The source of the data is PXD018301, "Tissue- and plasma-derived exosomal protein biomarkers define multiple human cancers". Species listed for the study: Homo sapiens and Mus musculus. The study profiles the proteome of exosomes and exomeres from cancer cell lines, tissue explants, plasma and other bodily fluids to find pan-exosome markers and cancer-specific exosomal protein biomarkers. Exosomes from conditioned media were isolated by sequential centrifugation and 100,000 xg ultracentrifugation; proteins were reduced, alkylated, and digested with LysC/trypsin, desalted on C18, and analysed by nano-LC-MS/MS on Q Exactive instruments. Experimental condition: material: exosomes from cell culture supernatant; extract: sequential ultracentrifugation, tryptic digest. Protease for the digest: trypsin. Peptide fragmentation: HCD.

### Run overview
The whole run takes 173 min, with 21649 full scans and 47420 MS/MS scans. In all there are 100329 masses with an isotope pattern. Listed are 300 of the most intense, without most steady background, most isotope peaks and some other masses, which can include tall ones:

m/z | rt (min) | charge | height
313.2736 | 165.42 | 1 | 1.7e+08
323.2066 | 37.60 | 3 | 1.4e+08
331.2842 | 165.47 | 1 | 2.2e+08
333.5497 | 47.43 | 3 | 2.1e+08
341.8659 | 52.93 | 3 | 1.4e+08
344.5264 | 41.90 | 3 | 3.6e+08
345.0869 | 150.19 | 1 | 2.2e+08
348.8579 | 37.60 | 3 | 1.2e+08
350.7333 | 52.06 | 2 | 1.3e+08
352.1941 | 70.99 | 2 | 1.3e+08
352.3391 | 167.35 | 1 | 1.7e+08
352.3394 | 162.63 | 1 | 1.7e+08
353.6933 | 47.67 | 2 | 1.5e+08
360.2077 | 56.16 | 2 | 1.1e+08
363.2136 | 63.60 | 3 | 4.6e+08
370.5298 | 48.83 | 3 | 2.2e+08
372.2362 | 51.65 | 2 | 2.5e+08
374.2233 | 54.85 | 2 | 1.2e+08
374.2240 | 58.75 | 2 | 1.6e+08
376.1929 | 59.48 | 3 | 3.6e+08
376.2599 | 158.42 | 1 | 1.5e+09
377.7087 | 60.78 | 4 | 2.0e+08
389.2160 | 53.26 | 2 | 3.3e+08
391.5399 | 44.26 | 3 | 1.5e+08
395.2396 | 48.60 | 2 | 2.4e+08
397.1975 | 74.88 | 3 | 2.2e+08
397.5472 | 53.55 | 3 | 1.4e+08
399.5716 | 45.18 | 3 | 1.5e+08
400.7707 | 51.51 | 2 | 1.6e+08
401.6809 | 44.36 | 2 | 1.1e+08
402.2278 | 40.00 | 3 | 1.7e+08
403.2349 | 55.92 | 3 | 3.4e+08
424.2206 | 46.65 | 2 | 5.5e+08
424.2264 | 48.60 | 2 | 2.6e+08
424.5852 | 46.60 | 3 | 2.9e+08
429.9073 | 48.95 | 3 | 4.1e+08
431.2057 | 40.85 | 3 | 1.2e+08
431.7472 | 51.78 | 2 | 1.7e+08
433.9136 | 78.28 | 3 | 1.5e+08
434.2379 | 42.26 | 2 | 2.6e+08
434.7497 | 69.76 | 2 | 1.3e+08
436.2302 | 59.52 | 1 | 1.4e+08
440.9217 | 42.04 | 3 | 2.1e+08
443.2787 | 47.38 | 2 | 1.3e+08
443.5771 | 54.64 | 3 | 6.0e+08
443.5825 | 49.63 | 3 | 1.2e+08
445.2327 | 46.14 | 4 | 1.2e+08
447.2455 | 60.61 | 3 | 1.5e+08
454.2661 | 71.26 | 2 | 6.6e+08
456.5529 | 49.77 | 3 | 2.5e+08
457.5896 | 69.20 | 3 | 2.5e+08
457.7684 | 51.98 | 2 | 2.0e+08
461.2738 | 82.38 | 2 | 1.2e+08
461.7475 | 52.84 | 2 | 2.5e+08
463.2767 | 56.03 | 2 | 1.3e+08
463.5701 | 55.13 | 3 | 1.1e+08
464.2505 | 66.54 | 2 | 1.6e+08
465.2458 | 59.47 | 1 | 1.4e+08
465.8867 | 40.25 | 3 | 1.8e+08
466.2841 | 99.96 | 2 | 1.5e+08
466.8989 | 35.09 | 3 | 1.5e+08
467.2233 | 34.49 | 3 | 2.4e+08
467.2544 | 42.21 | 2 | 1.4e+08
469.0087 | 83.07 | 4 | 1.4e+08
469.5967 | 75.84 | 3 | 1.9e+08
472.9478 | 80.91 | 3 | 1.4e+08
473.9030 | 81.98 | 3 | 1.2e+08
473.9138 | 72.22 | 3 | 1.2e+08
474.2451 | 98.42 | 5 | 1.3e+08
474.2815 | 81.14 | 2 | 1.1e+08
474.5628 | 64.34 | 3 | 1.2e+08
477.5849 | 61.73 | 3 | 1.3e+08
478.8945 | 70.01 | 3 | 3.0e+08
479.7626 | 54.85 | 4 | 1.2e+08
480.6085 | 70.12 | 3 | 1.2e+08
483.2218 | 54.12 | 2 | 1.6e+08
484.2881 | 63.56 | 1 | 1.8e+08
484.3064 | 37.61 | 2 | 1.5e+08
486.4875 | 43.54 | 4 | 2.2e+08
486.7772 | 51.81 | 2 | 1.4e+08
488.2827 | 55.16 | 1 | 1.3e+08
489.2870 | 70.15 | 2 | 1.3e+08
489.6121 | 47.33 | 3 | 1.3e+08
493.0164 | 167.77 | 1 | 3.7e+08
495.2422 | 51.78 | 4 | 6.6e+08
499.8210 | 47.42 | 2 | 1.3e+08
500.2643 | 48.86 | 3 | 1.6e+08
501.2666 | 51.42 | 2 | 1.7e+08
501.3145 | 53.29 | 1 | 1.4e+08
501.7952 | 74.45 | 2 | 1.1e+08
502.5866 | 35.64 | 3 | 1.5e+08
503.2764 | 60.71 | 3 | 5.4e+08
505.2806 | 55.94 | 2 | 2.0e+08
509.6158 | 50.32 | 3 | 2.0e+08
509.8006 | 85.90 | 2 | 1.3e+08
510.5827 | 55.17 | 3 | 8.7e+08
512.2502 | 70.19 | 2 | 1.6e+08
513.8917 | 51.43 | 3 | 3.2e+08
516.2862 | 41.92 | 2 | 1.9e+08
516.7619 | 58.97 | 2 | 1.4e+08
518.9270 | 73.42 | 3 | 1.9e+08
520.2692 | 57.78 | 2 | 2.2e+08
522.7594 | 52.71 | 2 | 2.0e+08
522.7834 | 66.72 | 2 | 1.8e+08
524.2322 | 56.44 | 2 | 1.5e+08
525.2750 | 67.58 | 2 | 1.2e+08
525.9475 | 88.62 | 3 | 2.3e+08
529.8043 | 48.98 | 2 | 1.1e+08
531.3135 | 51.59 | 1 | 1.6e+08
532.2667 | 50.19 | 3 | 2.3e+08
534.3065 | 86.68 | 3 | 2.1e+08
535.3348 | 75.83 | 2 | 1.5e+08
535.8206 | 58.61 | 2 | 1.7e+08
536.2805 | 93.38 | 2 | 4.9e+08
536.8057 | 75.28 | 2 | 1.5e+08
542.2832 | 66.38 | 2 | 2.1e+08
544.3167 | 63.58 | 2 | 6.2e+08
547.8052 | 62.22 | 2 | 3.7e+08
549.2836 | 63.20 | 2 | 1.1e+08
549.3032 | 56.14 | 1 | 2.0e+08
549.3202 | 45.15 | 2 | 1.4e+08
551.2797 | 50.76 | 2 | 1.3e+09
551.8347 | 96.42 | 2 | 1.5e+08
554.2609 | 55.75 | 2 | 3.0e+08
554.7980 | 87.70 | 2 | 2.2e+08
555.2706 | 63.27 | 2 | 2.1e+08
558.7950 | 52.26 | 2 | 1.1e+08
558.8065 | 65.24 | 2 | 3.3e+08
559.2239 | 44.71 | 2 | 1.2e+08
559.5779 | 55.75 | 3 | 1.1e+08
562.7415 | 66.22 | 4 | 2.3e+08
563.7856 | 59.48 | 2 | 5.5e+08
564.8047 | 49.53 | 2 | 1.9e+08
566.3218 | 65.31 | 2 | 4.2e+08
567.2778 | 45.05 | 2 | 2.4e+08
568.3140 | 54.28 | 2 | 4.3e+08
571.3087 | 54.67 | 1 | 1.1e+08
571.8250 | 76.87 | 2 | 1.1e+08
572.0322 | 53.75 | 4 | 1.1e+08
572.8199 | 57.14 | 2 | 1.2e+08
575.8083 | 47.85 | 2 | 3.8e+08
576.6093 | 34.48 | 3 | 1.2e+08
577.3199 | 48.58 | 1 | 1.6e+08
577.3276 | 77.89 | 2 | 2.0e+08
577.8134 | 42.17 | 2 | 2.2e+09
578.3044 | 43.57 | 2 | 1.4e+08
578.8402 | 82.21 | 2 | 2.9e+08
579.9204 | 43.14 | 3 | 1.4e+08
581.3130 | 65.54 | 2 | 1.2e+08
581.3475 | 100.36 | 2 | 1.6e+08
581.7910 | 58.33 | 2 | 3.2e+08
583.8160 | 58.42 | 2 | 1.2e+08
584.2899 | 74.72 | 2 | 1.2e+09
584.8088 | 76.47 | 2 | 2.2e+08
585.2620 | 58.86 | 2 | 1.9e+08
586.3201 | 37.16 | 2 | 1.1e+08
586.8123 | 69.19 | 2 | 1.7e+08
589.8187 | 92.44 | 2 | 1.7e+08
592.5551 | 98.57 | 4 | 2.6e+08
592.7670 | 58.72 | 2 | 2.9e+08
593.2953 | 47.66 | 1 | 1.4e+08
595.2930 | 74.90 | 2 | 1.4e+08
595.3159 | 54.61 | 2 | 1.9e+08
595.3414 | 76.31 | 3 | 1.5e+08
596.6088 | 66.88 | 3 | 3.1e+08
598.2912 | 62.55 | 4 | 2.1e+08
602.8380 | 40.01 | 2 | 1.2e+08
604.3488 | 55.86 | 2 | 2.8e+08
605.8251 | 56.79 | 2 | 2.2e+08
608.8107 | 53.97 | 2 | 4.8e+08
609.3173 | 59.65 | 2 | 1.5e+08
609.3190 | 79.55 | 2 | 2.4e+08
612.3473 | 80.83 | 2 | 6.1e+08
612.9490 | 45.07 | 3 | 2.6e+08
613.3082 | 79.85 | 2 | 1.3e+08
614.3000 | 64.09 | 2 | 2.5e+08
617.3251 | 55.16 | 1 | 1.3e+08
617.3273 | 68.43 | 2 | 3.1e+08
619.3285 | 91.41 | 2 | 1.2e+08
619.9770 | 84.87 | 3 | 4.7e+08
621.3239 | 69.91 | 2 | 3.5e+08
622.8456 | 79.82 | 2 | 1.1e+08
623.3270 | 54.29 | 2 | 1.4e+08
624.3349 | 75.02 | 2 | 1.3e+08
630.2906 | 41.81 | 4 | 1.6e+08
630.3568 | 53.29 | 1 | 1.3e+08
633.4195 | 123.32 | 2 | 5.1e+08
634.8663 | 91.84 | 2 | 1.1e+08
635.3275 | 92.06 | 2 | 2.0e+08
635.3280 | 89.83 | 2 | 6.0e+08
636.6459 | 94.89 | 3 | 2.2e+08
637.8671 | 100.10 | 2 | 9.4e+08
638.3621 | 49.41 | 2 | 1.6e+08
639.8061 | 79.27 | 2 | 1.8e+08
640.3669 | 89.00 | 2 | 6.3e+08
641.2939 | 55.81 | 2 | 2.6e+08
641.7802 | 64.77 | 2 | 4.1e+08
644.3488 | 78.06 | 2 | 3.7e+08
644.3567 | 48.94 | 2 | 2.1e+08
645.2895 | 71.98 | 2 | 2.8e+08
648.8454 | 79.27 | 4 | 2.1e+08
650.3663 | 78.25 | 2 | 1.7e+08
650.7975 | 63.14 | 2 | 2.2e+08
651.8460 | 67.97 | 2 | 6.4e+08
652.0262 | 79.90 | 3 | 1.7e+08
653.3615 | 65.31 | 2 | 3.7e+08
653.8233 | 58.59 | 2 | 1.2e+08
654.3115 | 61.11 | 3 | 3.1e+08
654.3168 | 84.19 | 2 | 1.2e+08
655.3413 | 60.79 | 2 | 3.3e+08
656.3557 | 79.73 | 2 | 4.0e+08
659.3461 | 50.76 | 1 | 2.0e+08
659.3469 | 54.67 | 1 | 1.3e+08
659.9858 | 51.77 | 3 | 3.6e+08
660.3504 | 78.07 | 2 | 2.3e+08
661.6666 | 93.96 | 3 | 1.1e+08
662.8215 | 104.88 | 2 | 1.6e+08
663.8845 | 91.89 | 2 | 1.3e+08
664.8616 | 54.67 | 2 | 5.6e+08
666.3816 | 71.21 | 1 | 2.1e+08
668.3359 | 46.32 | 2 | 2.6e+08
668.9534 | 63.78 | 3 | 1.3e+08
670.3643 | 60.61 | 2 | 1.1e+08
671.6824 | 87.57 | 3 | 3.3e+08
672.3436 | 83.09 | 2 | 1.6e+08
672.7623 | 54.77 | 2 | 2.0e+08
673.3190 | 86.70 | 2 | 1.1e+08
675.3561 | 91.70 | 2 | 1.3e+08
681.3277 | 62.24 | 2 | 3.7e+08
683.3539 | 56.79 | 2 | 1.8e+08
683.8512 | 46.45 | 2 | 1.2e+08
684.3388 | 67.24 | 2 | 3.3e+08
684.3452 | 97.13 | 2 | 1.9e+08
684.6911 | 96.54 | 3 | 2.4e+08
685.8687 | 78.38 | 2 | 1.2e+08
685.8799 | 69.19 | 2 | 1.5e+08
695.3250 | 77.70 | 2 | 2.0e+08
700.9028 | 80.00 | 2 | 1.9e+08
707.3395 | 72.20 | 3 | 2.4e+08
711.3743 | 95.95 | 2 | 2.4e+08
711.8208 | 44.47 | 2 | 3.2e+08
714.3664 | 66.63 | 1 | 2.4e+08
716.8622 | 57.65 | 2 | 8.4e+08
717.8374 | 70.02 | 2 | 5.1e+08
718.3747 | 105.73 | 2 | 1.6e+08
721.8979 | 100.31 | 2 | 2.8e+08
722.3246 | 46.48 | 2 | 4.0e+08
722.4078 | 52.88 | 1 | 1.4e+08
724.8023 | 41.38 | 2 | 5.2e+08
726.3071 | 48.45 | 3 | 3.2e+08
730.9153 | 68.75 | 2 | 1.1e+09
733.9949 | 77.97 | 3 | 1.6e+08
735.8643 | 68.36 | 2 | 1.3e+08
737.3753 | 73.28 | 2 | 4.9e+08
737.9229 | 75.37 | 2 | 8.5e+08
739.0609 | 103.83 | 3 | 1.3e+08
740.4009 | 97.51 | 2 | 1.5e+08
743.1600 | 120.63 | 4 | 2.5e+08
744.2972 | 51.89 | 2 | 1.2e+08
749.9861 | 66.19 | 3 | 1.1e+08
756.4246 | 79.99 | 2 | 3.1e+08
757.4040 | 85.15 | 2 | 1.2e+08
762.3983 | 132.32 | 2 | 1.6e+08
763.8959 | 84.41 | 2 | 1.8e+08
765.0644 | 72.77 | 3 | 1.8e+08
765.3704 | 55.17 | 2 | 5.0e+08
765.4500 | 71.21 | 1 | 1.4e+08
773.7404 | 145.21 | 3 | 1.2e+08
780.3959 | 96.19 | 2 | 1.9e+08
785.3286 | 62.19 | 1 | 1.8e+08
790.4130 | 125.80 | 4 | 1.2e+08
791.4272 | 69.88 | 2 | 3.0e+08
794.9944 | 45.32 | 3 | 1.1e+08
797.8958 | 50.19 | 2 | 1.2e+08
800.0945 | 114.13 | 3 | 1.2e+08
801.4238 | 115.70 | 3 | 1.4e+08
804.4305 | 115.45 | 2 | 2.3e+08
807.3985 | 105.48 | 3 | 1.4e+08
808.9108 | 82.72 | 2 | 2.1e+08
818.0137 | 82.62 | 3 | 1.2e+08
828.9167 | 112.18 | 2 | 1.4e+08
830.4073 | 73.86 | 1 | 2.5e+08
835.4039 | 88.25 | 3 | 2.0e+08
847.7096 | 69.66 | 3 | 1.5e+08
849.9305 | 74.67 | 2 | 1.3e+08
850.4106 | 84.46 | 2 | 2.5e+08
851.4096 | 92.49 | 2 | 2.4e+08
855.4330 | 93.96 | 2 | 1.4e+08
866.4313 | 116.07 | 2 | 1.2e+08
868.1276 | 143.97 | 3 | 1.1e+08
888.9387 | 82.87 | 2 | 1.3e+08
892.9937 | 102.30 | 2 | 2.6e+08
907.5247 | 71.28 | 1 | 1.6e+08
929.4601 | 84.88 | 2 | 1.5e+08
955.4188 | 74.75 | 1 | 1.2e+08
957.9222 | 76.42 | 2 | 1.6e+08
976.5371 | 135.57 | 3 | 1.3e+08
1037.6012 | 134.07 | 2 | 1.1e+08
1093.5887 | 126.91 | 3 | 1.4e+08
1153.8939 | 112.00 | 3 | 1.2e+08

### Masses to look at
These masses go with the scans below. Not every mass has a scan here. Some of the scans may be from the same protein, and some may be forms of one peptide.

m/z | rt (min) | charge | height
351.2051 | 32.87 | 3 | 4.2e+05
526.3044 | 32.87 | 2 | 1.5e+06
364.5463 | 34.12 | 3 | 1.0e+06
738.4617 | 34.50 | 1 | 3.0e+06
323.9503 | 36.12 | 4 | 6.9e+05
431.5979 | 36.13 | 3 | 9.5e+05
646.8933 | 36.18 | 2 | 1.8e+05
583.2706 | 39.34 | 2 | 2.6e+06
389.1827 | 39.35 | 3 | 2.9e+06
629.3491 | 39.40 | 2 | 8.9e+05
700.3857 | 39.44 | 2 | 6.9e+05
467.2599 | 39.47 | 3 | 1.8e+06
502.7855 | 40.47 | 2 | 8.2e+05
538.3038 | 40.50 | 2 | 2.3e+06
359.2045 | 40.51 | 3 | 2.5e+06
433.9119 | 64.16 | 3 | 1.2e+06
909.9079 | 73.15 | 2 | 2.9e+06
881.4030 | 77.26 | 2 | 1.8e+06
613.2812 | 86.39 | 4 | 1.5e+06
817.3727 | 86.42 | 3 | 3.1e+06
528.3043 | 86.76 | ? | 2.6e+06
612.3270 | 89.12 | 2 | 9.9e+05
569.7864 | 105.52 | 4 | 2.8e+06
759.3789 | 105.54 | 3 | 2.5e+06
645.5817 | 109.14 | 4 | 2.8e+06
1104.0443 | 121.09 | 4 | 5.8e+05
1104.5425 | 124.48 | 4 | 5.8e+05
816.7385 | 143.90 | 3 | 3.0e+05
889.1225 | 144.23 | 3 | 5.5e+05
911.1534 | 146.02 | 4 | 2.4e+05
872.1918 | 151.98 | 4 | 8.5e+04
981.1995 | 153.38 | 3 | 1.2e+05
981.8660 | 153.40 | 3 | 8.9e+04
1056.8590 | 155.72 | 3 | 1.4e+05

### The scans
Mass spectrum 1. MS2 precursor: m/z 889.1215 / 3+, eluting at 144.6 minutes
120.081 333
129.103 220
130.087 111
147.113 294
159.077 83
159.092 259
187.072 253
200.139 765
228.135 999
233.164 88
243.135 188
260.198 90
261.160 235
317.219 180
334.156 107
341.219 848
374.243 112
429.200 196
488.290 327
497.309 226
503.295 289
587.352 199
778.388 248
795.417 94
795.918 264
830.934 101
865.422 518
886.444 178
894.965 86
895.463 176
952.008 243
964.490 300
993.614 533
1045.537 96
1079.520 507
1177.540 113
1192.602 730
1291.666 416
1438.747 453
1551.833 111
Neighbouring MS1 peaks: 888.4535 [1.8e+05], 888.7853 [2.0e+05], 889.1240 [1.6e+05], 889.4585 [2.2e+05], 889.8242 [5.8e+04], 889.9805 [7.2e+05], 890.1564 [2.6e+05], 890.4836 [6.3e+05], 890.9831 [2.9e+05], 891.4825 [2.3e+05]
Fragment assignments: 147.113 [y1 +K], 260.198 [y2 +L], 374.243 [y3 +N], 795.417 [y14^2+], 830.934 [y15^2+ +A], 894.965 [y16^2+ +Q], 187.072 [b2 +DA], 429.200 [b4 +LE], 129.103 [y1-H2O], 130.087 [y1-NH3], 243.135 [y4-H2O^2+], 886.444 [y16-NH3^2+], 159.077 [a2], 228.135 [internal AGV], 120.081 [imm F], 159.092 [imm W], 795.918 [y14^2+ M+1], 895.463 [y16^2+ M+1]
What it could be:
#1 DALEFWLQAGVDGFQVRDIENLK picked at isotope +2, 80%
#2 DALEFWLQ[Deamidated]AGVDGFQVRDIENLK picked at isotope +1, 10%
Deamidation and a 13C precursor both add about 1 Da.

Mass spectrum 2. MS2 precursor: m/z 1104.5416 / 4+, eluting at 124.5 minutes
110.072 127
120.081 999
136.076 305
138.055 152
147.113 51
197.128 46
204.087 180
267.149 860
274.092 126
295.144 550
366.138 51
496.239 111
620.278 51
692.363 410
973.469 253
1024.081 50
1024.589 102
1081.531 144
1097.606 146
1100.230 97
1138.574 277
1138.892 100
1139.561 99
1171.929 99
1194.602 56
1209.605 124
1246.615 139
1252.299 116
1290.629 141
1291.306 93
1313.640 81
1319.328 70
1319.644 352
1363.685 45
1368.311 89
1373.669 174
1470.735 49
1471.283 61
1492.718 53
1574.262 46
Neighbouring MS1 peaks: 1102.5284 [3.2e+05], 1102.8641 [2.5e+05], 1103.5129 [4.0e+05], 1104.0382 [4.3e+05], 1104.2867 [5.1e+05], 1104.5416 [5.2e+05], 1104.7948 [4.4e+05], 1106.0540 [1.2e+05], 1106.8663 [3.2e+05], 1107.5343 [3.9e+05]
Fragment assignments: 147.113 [y1 +K], 496.239 [y4 +SFD], 692.363 [y6 +PV], 973.469 [y9 +GSH], 1081.531 [y19^2+], 1194.602 [y21^2+ +LL], 1319.328 [y35^3+], 1373.669 [y36^3+ +Y], 295.144 [b2 +FF], 1492.718 [b25^2+], 1363.685 [y24-NH3^2+], 267.149 [a2], 197.128 [internal PV], 110.072 [imm H], 120.081 [imm F], 136.076 [imm Y]
What it could be:
#1 FFYSDQNVDSRDPVQLNLLYVQARDDILN[Deamidated]GSHPVSFDK picked at isotope +2, 55%

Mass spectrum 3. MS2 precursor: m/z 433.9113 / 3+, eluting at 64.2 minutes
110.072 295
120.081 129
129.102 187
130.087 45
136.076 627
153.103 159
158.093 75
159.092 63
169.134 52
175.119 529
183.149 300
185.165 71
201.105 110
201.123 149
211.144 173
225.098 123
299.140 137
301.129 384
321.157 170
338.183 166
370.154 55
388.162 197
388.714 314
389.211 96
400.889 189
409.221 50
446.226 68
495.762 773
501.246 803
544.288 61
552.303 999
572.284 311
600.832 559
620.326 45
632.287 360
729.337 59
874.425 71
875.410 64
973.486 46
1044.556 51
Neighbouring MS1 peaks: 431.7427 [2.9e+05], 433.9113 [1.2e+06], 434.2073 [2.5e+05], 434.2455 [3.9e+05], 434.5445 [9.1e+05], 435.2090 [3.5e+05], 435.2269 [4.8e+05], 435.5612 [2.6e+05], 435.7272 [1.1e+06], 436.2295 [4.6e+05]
Fragment assignments: 175.119 [y1 +R], 620.326 [y5], 388.714 [y6^2+ +R], 446.226 [y7^2+ +D], 495.762 [y8^2+ +V], 552.303 [y9^2+ +L], 600.832 [y10^2+ +P], 400.889 [y10^3+], 158.093 [y1-NH3], 874.425 [y7-NH3], 973.486 [y8-NH3], 169.134 [a2]
What it could be:
#1 VPLVDRATC[Carbamidomethyl]LR, 99%

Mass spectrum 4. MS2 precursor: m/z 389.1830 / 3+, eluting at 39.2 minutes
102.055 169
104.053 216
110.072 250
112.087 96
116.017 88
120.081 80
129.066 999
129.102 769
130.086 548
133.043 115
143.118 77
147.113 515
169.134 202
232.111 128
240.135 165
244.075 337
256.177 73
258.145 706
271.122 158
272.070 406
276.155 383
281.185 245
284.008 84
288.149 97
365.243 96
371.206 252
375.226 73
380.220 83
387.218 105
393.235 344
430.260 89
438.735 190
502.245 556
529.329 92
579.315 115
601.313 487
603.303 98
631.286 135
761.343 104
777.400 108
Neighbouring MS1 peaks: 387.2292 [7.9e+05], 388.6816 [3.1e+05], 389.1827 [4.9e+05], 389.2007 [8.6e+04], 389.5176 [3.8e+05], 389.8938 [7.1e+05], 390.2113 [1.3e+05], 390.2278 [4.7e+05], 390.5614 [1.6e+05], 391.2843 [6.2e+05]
Fragment assignments: 147.113 [y1 +K], 276.155 [y2 +E], 777.400 [y6], 438.735 [y7^2+ +V], 129.102 [y1-H2O], 130.086 [y1-NH3], 258.145 [y2-H2O], 272.070 [b2-H2O], 102.055 [a1], 371.206 [internal RVD], 387.218 [internal VMR], 502.245 [internal MRVD], 104.053 [imm M], 112.087 [imm R-NH3], 133.043 [imm C(cam)]
What it could be:
#1 EC[Carbamidomethyl]VMRVDEK, 99%

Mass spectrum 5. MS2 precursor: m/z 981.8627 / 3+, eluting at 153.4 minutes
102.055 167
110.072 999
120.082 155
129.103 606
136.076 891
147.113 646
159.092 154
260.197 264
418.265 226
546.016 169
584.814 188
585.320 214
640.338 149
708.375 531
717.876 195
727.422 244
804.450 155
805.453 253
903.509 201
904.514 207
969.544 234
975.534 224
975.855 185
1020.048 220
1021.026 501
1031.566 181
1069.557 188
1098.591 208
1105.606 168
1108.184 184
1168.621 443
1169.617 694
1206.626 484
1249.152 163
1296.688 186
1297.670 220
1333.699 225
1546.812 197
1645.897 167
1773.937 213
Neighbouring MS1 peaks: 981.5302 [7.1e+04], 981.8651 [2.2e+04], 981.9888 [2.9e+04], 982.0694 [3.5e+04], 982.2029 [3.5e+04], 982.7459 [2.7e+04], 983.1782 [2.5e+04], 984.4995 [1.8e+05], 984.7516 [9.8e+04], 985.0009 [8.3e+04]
Fragment assignments: 147.113 [y1 +K], 260.197 [y2 +L], 418.265 [y4 +SA], 804.450 [y8], 903.509 [y9 +V], 1031.566 [y10 +Q], 1168.621 [y11 +H], 584.814 [y11^2+], 1296.688 [y12 +Q], 805.453 [y15^2+ +TLV], 727.422 [b6], 969.544 [b8 +LE], 1098.591 [b9 +E], 1169.617 [b10 +A], 585.320 [b10^2+], 1546.812 [b13 +YTL], 1645.897 [b14 +V], 1773.937 [b15 +Q], 1020.048 [b17^2+ +HQ], 1069.557 [b18^2+ +V], 129.103 [y1-H2O], 640.338 [y12-NH3^2+], 1333.699 [y24-H2O^2+], 708.375 [b12-H2O^2+], 1297.670 [b23-NH3^2+], 975.534 [precursor-NH3^3+], 102.055 [imm E], 110.072 [imm H], 136.076 [imm Y], 159.092 [imm W], 904.514 [y9 M+1]
What it could be:
#1 RTWLGLLEEAYTLVQHQVSEGLSALK picked at isotope +2, 99%

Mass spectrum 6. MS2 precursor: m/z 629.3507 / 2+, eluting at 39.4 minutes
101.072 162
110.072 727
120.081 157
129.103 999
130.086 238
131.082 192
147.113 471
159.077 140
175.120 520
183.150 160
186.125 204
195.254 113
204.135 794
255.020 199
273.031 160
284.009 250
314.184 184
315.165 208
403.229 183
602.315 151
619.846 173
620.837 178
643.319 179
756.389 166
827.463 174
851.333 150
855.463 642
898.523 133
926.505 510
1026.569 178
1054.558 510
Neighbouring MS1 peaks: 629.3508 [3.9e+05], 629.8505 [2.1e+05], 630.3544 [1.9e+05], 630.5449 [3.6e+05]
Fragment assignments: 147.113 [y1 +K], 204.135 [y2 +G], 403.229 [y4 +AQ], 159.077 [b2 +SA], 643.319 [b6], 756.389 [b7 +L], 855.463 [b8 +V], 926.505 [b9 +A], 1054.558 [b10 +Q], 129.103 [y1-H2O], 130.086 [y1-NH3], 186.125 [y2-H2O], 314.184 [y3-H2O], 315.165 [y3-NH3], 131.082 [a2], 1026.569 [a10], 620.837 [precursor-NH3^2+], 101.072 [imm Q]
What it could be:
#1 SAAQRELVAQGK, 99%

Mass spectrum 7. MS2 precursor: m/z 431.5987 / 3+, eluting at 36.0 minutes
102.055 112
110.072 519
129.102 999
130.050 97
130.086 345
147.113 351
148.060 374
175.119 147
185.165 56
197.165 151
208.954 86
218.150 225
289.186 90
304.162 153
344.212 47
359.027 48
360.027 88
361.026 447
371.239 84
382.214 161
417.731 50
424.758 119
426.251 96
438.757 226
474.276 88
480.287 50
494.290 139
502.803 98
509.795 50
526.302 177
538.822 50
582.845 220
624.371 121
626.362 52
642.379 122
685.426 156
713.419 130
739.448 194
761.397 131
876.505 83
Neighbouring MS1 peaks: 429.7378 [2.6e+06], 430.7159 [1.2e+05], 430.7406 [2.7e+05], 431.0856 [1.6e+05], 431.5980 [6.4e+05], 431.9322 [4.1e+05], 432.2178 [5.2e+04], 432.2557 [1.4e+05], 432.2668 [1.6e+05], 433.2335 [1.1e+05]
Fragment assignments: 147.113 [y1 +K], 218.150 [y2 +A], 289.186 [y3 +A], 426.251 [y4 +H], 526.302 [y9^2+], 582.845 [y10^2+ +L], 502.803 [b8^2+], 129.102 [y1-H2O], 130.086 [y1-NH3], 494.290 [b8-NH3^2+], 102.055 [imm E], 110.072 [imm H]
What it could be:
#1 KLVQRLEHAAK, 99%

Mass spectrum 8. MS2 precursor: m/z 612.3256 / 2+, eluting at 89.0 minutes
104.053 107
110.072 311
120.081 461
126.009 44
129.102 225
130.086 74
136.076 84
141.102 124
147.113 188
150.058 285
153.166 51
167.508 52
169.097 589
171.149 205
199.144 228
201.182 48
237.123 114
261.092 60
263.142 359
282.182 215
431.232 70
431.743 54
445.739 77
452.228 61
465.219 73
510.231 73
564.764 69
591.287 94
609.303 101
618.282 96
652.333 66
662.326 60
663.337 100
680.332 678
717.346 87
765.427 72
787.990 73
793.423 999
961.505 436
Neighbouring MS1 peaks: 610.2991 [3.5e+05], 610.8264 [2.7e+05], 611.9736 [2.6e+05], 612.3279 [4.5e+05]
Fragment assignments: 150.058 [y1 +M], 263.142 [y2 +I], 431.232 [y4 +PA], 510.231 [b5], 609.303 [b6 +V], 680.332 [b7 +A], 793.423 [b8 +L], 445.739 [b9^2+ +P], 961.505 [b10 +A], 591.287 [b6-H2O], 662.326 [b7-H2O], 765.427 [a8], 141.102 [internal PA-CO], 169.097 [internal PA], 282.182 [internal ALP], 104.053 [imm M], 110.072 [imm H]
What it could be:
#1 VEHGSVALPAIM, 99%

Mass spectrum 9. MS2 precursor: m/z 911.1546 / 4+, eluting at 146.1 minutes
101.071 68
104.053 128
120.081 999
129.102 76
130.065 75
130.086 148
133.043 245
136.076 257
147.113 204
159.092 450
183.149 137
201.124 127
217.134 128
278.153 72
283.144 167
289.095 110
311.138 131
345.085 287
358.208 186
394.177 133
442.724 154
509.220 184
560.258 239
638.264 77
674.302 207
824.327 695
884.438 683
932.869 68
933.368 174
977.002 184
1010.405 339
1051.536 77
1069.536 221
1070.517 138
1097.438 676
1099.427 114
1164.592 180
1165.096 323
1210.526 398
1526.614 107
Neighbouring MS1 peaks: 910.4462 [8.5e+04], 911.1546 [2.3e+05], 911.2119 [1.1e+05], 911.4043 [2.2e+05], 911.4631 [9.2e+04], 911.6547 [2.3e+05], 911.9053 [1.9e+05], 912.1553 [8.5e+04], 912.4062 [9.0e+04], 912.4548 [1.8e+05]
Fragment assignments: 147.113 [y1 +K], 278.153 [y2 +M], 509.220 [y4 +C[Carbamidomethyl]A], 638.264 [y5 +E], 824.327 [y7 +GE], 1010.405 [y8 +W], 1097.438 [y9 +S], 1210.526 [y10 +I], 1526.614 [b15], 129.102 [y1-H2O], 130.086 [y1-NH3], 345.085 [b3-H2O], 201.124 [internal VT], 289.095 [internal C[Carbamidomethyl]Q], 101.071 [imm Q], 104.053 [imm M], 120.081 [imm F], 133.043 [imm C(cam)], 159.092 [imm W]
What it could be:
#1 DSC[Carbamidomethyl]QGDSGGPHVTEVEGTSFLTGIISWGEEC[Carbamidomethyl]AMK, 90%

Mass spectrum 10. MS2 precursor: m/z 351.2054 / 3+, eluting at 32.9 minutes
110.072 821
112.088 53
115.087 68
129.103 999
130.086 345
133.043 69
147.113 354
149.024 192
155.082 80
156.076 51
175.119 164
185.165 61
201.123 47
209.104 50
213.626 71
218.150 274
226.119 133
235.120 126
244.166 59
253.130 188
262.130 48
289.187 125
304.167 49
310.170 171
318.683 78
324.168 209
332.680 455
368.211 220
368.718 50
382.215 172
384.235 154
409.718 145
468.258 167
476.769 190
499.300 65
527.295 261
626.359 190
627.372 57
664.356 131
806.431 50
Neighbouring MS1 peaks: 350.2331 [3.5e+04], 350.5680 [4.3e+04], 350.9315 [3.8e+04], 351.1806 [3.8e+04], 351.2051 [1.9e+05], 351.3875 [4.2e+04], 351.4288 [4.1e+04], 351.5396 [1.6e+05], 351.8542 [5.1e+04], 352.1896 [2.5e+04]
Against scan 7, this peptide measures about 241.18 Da lighter. Recurring here: scan 7's y1, y2 and y3. Moved by the same mass, divided by the ion's charge: scan 7's b8^2+ to 382.215 (b6^2+ here).
Fragment assignments: 147.113 [y1 +K], 218.150 [y2 +A], 289.187 [y3 +A], 213.626 [y4^2+ +H], 476.769 [y8^2+], 384.235 [b3 +VQR], 626.359 [b5 +LE], 382.215 [b6^2+ +H], 129.103 [y1-H2O], 130.086 [y1-NH3], 201.123 [y2-NH3], 468.258 [y8-NH3^2+], 209.104 [internal HA], 527.295 [internal QRLE], 110.072 [imm H], 112.088 [imm R-NH3]
What it could be:
#1 VQRLEHAAK, 99%

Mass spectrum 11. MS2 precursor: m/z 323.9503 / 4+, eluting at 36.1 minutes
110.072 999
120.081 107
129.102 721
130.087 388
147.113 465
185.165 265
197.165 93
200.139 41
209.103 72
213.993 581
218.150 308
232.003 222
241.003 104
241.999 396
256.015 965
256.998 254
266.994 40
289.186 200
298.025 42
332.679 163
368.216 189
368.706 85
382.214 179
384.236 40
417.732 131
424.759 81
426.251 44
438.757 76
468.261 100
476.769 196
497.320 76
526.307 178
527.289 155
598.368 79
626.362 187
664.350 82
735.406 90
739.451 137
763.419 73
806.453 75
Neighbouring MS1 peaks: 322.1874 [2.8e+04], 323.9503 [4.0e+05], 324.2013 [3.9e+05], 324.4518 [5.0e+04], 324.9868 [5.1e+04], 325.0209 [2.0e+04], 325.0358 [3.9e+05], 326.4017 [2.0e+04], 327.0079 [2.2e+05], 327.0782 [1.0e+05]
Same neutral mass as scan 7, at another charge and at about the same time. The peaks in common include scan 7's y1, y2, y3, y4 and y9^2+.
Fragment assignments: 147.113 [y1 +K], 218.150 [y2 +A], 289.186 [y3 +A], 426.251 [y4 +H], 476.769 [y8^2+], 526.307 [y9^2+ +V], 129.102 [y1-H2O], 130.087 [y1-NH3], 200.139 [y2-H2O], 806.453 [y7-H2O], 468.261 [y8-NH3^2+], 384.236 [internal VQR], 497.320 [internal LVQR], 110.072 [imm H]
What it could be:
#1 KLVQRLEHAAK, 99%

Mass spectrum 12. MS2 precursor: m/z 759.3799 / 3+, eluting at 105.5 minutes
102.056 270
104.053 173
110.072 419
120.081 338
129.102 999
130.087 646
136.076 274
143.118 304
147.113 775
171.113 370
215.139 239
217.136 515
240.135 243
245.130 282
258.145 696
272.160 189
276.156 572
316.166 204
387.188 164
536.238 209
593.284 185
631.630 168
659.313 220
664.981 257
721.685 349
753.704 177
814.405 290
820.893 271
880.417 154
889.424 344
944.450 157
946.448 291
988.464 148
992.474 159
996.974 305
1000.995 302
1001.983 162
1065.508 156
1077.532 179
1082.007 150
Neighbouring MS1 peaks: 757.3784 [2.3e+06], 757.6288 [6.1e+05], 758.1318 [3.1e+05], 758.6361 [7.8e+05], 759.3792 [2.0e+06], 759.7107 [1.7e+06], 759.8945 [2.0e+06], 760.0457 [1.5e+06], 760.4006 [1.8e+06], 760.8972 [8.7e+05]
Fragment assignments: 147.113 [y1 +K], 276.156 [y2 +E], 536.238 [y4 +ME], 820.893 [y13^2+], 889.424 [y14^2+ +H], 946.448 [y15^2+ +N], 996.974 [y16^2+ +T], 664.981 [y16^3+], 721.685 [y18^3+ +GI], 171.113 [b2 +IG], 880.417 [b8], 814.405 [b14^2+], 1000.995 [b17^2+ +LME], 1065.508 [b18^2+ +E], 129.102 [y1-H2O], 130.087 [y1-NH3], 258.145 [y2-H2O], 387.188 [y3-H2O], 988.464 [y16-NH3^2+], 992.474 [b17-NH3^2+], 143.118 [a2], 753.704 [precursor-NH3^3+], 215.139 [internal IT], 217.136 [internal LM-CO], 245.130 [internal LM], 272.160 [internal GIT], 102.056 [imm E], 104.053 [imm M], 110.072 [imm H], 136.076 [imm Y]
What it could be:
#1 IGITNHDEYSLVRELMEEK, 99%

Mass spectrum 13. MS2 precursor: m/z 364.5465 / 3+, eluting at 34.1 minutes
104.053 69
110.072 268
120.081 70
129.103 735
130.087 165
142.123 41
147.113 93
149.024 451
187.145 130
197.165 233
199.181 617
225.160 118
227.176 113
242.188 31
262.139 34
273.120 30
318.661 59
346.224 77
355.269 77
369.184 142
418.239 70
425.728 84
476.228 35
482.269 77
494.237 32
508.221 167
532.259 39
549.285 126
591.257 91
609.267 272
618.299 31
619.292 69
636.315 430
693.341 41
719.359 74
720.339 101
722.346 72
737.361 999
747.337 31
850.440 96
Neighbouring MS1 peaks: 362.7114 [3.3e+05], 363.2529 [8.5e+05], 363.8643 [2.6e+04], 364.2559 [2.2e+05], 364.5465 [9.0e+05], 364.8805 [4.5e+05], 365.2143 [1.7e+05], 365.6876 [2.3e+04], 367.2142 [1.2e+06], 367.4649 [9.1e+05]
Fragment assignments: 147.113 [y1 +K], 262.139 [y2 +D], 418.239 [y3 +R], 549.285 [y4 +M], 636.315 [y5 +S], 318.661 [y5^2+], 737.361 [y6 +T], 369.184 [y6^2+], 850.440 [y7 +I], 425.728 [y7^2+], 482.269 [y8^2+ +L], 242.188 [b2 +KL], 355.269 [b3 +I], 129.103 [y1-H2O], 130.087 [y1-NH3], 532.259 [y4-NH3], 618.299 [y5-H2O], 619.292 [y5-NH3], 719.359 [y6-H2O], 720.339 [y6-NH3], 225.160 [b2-NH3], 199.181 [internal LI-CO], 227.176 [internal LI], 476.228 [internal TSMR], 104.053 [imm M]
What it could be:
#1 KLITSMRDK, 99%

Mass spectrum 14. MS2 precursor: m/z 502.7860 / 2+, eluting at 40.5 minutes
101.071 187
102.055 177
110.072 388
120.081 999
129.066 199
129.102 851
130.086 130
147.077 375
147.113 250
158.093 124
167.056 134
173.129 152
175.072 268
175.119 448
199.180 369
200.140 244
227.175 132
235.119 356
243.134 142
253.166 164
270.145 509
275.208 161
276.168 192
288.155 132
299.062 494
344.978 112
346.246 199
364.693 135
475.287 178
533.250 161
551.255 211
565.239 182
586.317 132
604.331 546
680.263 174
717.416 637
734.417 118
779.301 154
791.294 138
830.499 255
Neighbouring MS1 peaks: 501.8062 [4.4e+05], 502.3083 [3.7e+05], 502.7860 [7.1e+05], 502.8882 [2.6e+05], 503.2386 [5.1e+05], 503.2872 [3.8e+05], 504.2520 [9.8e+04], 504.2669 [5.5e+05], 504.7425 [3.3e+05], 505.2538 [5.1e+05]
Fragment assignments: 147.113 [y1 +K], 275.208 [y2 +K], 346.246 [y3 +A], 475.287 [y4 +E], 604.331 [y5 +E], 717.416 [y6 +I], 830.499 [y7 +L], 175.072 [b2 +SS], 288.155 [b3 +L], 129.102 [y1-H2O], 130.086 [y1-NH3], 586.317 [y5-H2O], 270.145 [b3-H2O], 147.077 [a2], 102.055 [imm E]
What it could be:
#1 SSLIEEAKK, 99%

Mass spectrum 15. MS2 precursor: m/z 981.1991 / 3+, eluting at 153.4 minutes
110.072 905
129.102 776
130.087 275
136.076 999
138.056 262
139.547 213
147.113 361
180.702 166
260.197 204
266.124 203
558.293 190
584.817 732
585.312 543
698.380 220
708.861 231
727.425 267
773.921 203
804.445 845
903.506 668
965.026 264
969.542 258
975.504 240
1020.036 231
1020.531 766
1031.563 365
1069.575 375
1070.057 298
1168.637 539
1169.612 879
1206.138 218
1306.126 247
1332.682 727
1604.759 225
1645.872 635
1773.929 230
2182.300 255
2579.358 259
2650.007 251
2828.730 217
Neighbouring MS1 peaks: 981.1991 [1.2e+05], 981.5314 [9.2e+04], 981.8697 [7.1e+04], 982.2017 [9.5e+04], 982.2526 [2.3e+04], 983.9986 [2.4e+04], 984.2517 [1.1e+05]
Fragment assignments: 147.113 [y1 +K], 260.197 [y2 +L], 804.445 [y8], 903.506 [y9 +V], 1031.563 [y10 +Q], 1168.637 [y11 +H], 584.817 [y11^2+], 698.380 [y13^2+ +VQ], 727.425 [b6], 969.542 [b8 +LE], 1169.612 [b10 +EA], 585.312 [b10^2+], 1332.682 [b11 +Y], 773.921 [b13^2+ +TL], 1645.872 [b14 +V], 1773.929 [b15 +Q], 1020.036 [b17^2+ +HQ], 1069.575 [b18^2+ +V], 1206.138 [b21^2+ +SEG], 129.102 [y1-H2O], 130.087 [y1-NH3], 708.861 [b12-NH3^2+], 975.504 [precursor-NH3^3+], 266.124 [internal QH], 110.072 [imm H], 136.076 [imm Y]
What it could be:
#1 RTWLGLLEEAYTLVQHQVSEGLSALK, 99%

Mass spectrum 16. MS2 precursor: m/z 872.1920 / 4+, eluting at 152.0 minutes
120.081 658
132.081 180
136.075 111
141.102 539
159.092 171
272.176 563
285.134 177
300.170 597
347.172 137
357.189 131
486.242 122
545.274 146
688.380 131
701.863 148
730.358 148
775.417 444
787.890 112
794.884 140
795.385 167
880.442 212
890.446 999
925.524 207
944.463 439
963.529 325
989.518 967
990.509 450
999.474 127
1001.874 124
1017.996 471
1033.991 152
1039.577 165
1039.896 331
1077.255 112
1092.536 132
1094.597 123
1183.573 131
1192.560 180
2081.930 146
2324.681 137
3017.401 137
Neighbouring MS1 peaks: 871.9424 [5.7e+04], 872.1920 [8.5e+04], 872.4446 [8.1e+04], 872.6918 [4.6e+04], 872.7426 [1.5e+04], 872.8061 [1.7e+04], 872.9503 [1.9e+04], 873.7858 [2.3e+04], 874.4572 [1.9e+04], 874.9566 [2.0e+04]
Fragment assignments: 688.380 [y6], 775.417 [y7 +S], 890.446 [y8 +D], 989.518 [y9 +V], 300.170 [b2 +LW], 357.189 [b3 +G], 486.242 [b4 +E], 787.890 [b13^2+], 944.463 [b16^2+ +ALE], 1017.996 [b17^2+ +F], 1183.573 [b20-NH3^2+], 272.176 [a2], 120.081 [imm F], 159.092 [imm W]
What it could be:
#1 LWGEPVNLREQHDALEFFNSLVDSLDEALK picked at isotope +1, 75%
#2 LWGEPVNLREQHDALEFFN[Deamidated]SLVDSLDEALK, 15%
Deamidation and a 13C precursor both add about 1 Da.

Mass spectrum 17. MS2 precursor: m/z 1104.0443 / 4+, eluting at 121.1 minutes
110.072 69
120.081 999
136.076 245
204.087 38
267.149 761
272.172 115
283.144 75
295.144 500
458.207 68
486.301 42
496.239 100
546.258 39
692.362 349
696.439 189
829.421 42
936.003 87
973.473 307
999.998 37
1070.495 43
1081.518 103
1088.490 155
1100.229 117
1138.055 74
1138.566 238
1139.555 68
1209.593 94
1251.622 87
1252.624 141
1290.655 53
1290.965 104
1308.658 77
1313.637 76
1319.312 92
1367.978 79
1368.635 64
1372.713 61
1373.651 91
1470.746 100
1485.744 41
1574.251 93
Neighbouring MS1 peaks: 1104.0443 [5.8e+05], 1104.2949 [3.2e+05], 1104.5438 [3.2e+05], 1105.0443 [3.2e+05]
Fragment assignments: 496.239 [y4], 692.362 [y6 +PV], 829.421 [y7 +H], 973.473 [y9 +GS], 1088.490 [y10 +N[Deamidated]], 999.998 [y18^2+], 1081.518 [y19^2+ +Y], 1138.055 [y20^2+ +L], 1251.622 [y22^2+ +NL], 1319.312 [y35^3+], 1373.651 [y36^3+ +Y], 295.144 [b2 +FF], 458.207 [b3 +Y], 1070.495 [y10-H2O], 267.149 [a2], 546.258 [internal PVSFD], 110.072 [imm H], 120.081 [imm F], 136.076 [imm Y]
What it could be:
#1 FFYSDQNVDSRDPVQLNLLYVQARDDILN[Deamidated]GSHPVSFDK, 90%

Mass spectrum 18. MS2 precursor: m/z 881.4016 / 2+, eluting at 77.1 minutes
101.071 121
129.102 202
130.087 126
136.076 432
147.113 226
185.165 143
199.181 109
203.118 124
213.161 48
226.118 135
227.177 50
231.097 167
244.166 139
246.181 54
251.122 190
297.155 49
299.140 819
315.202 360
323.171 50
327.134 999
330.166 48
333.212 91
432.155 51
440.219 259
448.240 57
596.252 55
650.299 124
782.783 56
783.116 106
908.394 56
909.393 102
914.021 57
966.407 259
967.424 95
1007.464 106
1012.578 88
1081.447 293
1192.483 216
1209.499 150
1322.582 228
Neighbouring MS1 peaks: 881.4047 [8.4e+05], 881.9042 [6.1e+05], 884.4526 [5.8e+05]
Fragment assignments: 147.113 [y1 +K], 246.181 [y2 +V], 333.212 [y3 +S], 448.240 [y4 +D], 650.299 [y6 +SD], 909.393 [y8 +C[Carbamidomethyl]V], 966.407 [y9 +G], 1081.447 [y10 +D], 1209.499 [y11 +Q], 1322.582 [y12 +I], 327.134 [b2 +YY], 440.219 [b3 +L], 129.102 [y1-H2O], 130.087 [y1-NH3], 315.202 [y3-H2O], 1192.483 [y11-NH3], 596.252 [y11-H2O^2+], 299.140 [a2], 199.181 [internal LI-CO], 227.177 [internal LI], 432.155 [internal DGC[Carbamidomethyl]V], 101.071 [imm Q], 136.076 [imm Y]
What it could be:
#1 YYLIQDGC[Carbamidomethyl]VSDDSVK, 99%

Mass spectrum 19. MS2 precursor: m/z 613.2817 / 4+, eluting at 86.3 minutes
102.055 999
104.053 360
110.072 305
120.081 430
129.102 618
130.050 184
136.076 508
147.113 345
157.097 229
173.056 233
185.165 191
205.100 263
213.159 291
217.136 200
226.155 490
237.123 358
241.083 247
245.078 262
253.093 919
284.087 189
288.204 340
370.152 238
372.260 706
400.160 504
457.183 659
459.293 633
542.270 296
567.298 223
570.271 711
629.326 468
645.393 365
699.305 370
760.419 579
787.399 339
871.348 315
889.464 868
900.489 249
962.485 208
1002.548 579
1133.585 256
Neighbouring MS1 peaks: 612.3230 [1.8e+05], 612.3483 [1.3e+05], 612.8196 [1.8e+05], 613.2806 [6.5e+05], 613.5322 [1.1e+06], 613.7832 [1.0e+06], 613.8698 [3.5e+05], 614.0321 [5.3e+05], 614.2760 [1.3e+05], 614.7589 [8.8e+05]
Fragment assignments: 147.113 [y1 +K], 372.260 [y3 +PK], 459.293 [y4 +S], 645.393 [y6 +SV], 760.419 [y7 +D], 889.464 [y8 +E], 1002.548 [y9 +L], 1133.585 [y10 +M], 567.298 [y10^2+], 253.093 [b2 +DH], 400.160 [b3 +F], 457.183 [b4 +G], 570.271 [b5 +L], 699.305 [b6 +E], 871.348 [b8 +GD], 129.102 [y1-H2O], 542.270 [a5], 173.056 [internal GD], 226.155 [internal PK], 245.078 [internal DE], 102.055 [imm E], 104.053 [imm M], 110.072 [imm H], 120.081 [imm F]
What it could be:
#1 DHFGLEGDEESTMLEDSVSPKK, 99%

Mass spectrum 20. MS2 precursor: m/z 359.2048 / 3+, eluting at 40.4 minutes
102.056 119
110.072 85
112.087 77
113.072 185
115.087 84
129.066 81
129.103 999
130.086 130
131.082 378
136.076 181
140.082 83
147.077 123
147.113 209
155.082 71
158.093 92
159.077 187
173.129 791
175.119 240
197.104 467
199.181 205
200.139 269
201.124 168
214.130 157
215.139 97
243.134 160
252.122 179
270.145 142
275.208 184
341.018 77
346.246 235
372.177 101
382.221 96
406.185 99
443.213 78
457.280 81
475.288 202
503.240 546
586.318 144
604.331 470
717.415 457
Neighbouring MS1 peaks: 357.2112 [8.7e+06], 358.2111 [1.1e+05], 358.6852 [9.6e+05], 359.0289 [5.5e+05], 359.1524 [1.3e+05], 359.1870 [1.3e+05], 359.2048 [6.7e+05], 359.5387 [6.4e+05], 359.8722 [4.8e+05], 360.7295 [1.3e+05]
Compared with scan 14, the neutral mass is about 71.04 Da heavier. Shared peaks include scan 14's y1, y2, y3, y4, y5 and y6.
Fragment assignments: 147.113 [y1 +K], 275.208 [y2 +K], 346.246 [y3 +A], 475.288 [y4 +E], 604.331 [y5 +E], 717.415 [y6 +I], 159.077 [b2 +AS], 129.103 [y1-H2O], 130.086 [y1-NH3], 457.280 [y4-H2O], 586.318 [y5-H2O], 131.082 [a2], 372.177 [internal IEE], 443.213 [internal IEEA], 102.056 [imm E]
What it could be:
#1 ASSLIEEAKK, 99%

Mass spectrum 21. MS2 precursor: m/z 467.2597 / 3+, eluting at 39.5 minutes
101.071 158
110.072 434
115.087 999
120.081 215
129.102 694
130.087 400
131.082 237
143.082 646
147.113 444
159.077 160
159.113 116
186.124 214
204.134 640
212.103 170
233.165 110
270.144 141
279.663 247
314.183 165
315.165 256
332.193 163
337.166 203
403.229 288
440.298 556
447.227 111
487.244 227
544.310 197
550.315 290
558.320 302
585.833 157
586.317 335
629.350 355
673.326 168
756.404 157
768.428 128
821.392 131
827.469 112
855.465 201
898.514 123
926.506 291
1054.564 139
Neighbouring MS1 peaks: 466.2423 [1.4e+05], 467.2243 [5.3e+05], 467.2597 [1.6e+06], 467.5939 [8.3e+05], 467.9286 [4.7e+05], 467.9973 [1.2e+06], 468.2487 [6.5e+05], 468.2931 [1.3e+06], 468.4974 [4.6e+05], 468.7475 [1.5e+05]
Relative to scan 6, the neutral mass is about 142.07 Da heavier. The peaks in common include that scan's y1, y2 and y4.
Fragment assignments: 147.113 [y1 +K], 204.134 [y2 +G], 332.193 [y3 +Q], 403.229 [y4 +A], 550.315 [y10^2+], 585.833 [y11^2+ +A], 629.350 [y12^2+ +S], 143.082 [b2 +AA], 129.102 [y1-H2O], 130.087 [y1-NH3], 186.124 [y2-H2O], 314.183 [y3-H2O], 315.165 [y3-NH3], 212.103 [b3-H2O], 115.087 [a2], 131.082 [internal AS-CO], 159.077 [internal AS], 101.071 [imm Q]
What it could be:
#1 AASAAQRELVAQGK, 99%

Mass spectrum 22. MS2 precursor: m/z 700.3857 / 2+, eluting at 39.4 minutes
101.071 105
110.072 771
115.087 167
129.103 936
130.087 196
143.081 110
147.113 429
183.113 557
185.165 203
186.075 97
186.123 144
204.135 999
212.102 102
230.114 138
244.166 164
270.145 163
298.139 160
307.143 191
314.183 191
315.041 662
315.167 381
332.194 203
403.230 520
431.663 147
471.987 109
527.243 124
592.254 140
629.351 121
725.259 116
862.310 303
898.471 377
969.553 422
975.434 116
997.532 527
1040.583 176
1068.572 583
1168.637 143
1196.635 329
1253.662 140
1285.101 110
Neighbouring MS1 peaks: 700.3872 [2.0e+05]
The same neutral mass as scan 21, in a different charge state and at about the same time. Recurring here: scan 21's b2, y1, y2, y3, y4 and y12^2+.
Fragment assignments: 147.113 [y1 +K], 204.135 [y2 +G], 332.194 [y3 +Q], 403.230 [y4 +A], 629.351 [y12^2+], 143.081 [b2 +AA], 230.114 [b3 +S], 898.471 [b9], 997.532 [b10 +V], 1068.572 [b11 +A], 1196.635 [b12 +Q], 1253.662 [b13 +G], 129.103 [y1-H2O], 130.087 [y1-NH3], 186.123 [y2-H2O], 314.183 [y3-H2O], 315.167 [y3-NH3], 212.102 [b3-H2O], 115.087 [a2], 969.553 [a10], 1040.583 [a11], 1168.637 [a12], 101.071 [imm Q]
What it could be:
#1 AASAAQRELVAQGK, 99%

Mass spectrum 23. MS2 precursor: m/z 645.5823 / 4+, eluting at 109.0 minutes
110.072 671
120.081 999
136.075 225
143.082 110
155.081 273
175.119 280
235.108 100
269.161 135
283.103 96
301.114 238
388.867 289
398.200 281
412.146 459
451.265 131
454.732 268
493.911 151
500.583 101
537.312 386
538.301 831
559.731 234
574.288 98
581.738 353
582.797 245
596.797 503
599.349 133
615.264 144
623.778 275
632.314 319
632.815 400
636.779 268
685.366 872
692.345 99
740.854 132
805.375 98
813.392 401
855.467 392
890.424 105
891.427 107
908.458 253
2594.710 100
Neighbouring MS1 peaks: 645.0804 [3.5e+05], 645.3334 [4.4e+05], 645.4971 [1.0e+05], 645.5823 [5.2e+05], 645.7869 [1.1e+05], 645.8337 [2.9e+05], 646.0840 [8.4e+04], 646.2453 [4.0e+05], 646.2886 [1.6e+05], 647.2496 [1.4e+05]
Fragment assignments: 175.119 [y1 +R], 451.265 [y3 +YI], 538.301 [y4 +S], 685.366 [y5 +F], 855.467 [y7 +GL], 599.349 [b5], 908.458 [b8 +HGD], 454.732 [b8^2+], 596.797 [b10^2+ +FH], 398.200 [b10^3+], 632.314 [b11^2+ +A], 813.392 [b15^2+], 890.424 [b17^2+ +PG], 891.427 [b8-NH3], 740.854 [b13-NH3^2+], 155.081 [internal GP], 235.108 [internal FS], 110.072 [imm H], 120.081 [imm F], 136.075 [imm Y], 632.815 [b11^2+ M+1]
What it could be:
#1 ERSLLHGDFHAFSAGPGLFSYIR picked at isotope +2, 99%

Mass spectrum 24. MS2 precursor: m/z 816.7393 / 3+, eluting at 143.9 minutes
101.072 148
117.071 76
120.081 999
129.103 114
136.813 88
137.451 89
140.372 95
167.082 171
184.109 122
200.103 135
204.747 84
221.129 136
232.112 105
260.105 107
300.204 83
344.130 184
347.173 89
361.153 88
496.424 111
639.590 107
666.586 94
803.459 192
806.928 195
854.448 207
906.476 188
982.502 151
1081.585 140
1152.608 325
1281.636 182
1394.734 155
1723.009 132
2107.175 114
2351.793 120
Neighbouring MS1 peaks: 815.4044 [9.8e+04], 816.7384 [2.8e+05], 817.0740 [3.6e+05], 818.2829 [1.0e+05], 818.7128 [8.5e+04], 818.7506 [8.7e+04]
Fragment assignments: 854.448 [y6], 982.502 [y7 +Q], 1081.585 [y8 +V], 1152.608 [y9 +A], 1281.636 [y10 +E], 1394.734 [y11 +L], 806.928 [y13^2+ +AF], 906.476 [y15^2+ +AQ], 260.105 [b2 +QM], 361.153 [b3 +T], 129.103 [y1-H2O], 344.130 [b3-NH3], 101.072 [a1], 232.112 [a2], 200.103 [internal AQ], 120.081 [imm F]
What it could be:
#1 QMTFEAQAFLEAVQFFRQEK, 99%

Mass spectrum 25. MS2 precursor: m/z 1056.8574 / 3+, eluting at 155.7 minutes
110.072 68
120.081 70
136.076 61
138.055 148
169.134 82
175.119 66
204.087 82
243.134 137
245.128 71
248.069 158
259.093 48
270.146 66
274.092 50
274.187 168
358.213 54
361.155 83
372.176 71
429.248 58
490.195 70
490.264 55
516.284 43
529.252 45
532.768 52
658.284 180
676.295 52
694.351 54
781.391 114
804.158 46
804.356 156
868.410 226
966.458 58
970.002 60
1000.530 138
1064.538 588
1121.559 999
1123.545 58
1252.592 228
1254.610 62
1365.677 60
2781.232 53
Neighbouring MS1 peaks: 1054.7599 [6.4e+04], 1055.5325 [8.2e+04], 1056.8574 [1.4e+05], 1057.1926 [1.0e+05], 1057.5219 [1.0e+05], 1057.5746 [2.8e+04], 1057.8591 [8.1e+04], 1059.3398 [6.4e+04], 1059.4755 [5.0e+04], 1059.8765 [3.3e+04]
Fragment assignments: 175.119 [y1 +R], 274.187 [y2 +V], 490.264 [y4 +SE], 694.351 [y6 +GF], 781.391 [y7 +S], 868.410 [y8 +S], 1064.538 [y10 +PV], 532.768 [y10^2+], 1121.559 [y11 +G], 1252.592 [y12 +M], 1365.677 [y13 +L], 248.069 [b2 +SC[Carbamidomethyl]], 361.155 [b3 +L], 490.195 [b4 +E], 676.295 [b6 +SV], 804.356 [b7 +Q], 658.284 [b6-H2O], 243.134 [internal LE], 245.128 [internal PF], 259.093 [internal EE], 358.213 [internal PFL], 372.176 [internal LEE], 429.248 [internal PFLA], 516.284 [internal PFLAS], 120.081 [imm F]
What it could be:
#1 SC[Carbamidomethyl]LESVQPFLASILEELMGPVSSGFSEVR, 99%

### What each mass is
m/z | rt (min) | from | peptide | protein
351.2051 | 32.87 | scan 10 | VQRLEHAAK | TLN1
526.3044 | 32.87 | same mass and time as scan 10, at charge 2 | VQRLEHAAK | TLN1
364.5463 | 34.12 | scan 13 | KLITSMRDK | TLN1
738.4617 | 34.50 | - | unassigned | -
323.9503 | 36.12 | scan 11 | KLVQRLEHAAK | TLN1
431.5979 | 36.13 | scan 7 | KLVQRLEHAAK | TLN1
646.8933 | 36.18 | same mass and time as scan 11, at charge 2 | KLVQRLEHAAK | TLN1
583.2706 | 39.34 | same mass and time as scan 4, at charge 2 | EC[Carbamidomethyl]VMRVDEK | TLN1
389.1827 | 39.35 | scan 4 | EC[Carbamidomethyl]VMRVDEK | TLN1
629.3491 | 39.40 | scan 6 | SAAQRELVAQGK | TLN1 (or a close relative)
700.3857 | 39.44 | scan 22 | AASAAQRELVAQGK | TLN1
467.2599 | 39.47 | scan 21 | AASAAQRELVAQGK | TLN1
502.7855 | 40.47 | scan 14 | SSLIEEAKK | TLN1
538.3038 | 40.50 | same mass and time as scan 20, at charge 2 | ASSLIEEAKK | TLN1
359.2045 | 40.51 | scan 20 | ASSLIEEAKK | TLN1
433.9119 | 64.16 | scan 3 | VPLVDRATC[Carbamidomethyl]LR | F9
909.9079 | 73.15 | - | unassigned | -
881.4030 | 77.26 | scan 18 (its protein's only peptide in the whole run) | YYLIQDGC[Carbamidomethyl]VSDDSVK | Oit3 (rests on one peptide)
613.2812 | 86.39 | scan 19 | DHFGLEGDEESTMLEDSVSPKK | TLN1
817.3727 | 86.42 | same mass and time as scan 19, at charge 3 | DHFGLEGDEESTMLEDSVSPKK | TLN1
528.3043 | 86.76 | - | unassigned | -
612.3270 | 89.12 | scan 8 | VEHGSVALPAIM | TLN1
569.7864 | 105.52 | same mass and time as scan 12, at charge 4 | IGITNHDEYSLVRELMEEK | TLN1
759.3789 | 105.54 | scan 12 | IGITNHDEYSLVRELMEEK | TLN1
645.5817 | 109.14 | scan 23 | ERSLLHGDFHAFSAGPGLFSYIR picked at isotope +2 | SLC3A2
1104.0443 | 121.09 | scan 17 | FFYSDQNVDSRDPVQLNLLYVQARDDILN[Deamidated]GSHPVSFDK | TLN1
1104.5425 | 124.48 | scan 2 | FFYSDQNVDSRDPVQLNLLYVQARDDILN[Deamidated]GSHPVSFDK picked at isotope +2 (uncertain) | TLN1, if the peptide is right
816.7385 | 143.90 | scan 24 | QMTFEAQAFLEAVQFFRQEK | NIBAN1
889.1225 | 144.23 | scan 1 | DALEFWLQAGVDGFQVRDIENLK picked at isotope +2 (uncertain) | SLC3A2
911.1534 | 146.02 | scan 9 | DSC[Carbamidomethyl]QGDSGGPHVTEVEGTSFLTGIISWGEEC[Carbamidomethyl]AMK | F9
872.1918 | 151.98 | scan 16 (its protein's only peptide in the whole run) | LWGEPVNLREQHDALEFFNSLVDSLDEALK picked at isotope +1 (uncertain) | USP9X (or a close relative) (rests on one peptide)
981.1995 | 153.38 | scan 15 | RTWLGLLEEAYTLVQHQVSEGLSALK | NIBAN1
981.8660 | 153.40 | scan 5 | RTWLGLLEEAYTLVQHQVSEGLSALK picked at isotope +2 | NIBAN1
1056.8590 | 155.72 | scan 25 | SC[Carbamidomethyl]LESVQPFLASILEELMGPVSSGFSEVR | NIBAN1

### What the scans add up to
- Scans 1 and 23: 2 peptides of Amino acid transporter heavy chain SLC3A2 (SLC3A2, P08195). These scans cover residues 332-354 and 533-555 of its 630 residues.
- Scans 3 and 9: 2 peptides of Coagulation factor IX (F9, P00740). These scans cover residues 374-384 and 405-438 of its 461 residues.
- Scans 4, 6, 7, 8, 10, 11, 12, 13, 14, 17, 19, 20, 21 and 22: 12 peptides of Talin-1 (TLN1, Q9Y490). These scans cover residues 119-137, 197-234, 335-343, 407-428, 442-453, 912-922, 1162-1171, 1646-1654 and 2362-2375 of its 2541 residues. 1 of the peptides could also come from a close relative. Scan 2 may belong here too.
- Scans 5, 15, 24 and 25: 3 peptides of Protein Niban 1 (NIBAN1, Q9BZQ8). These scans cover residues 205-224, 270-295 and 338-366 of its 928 residues.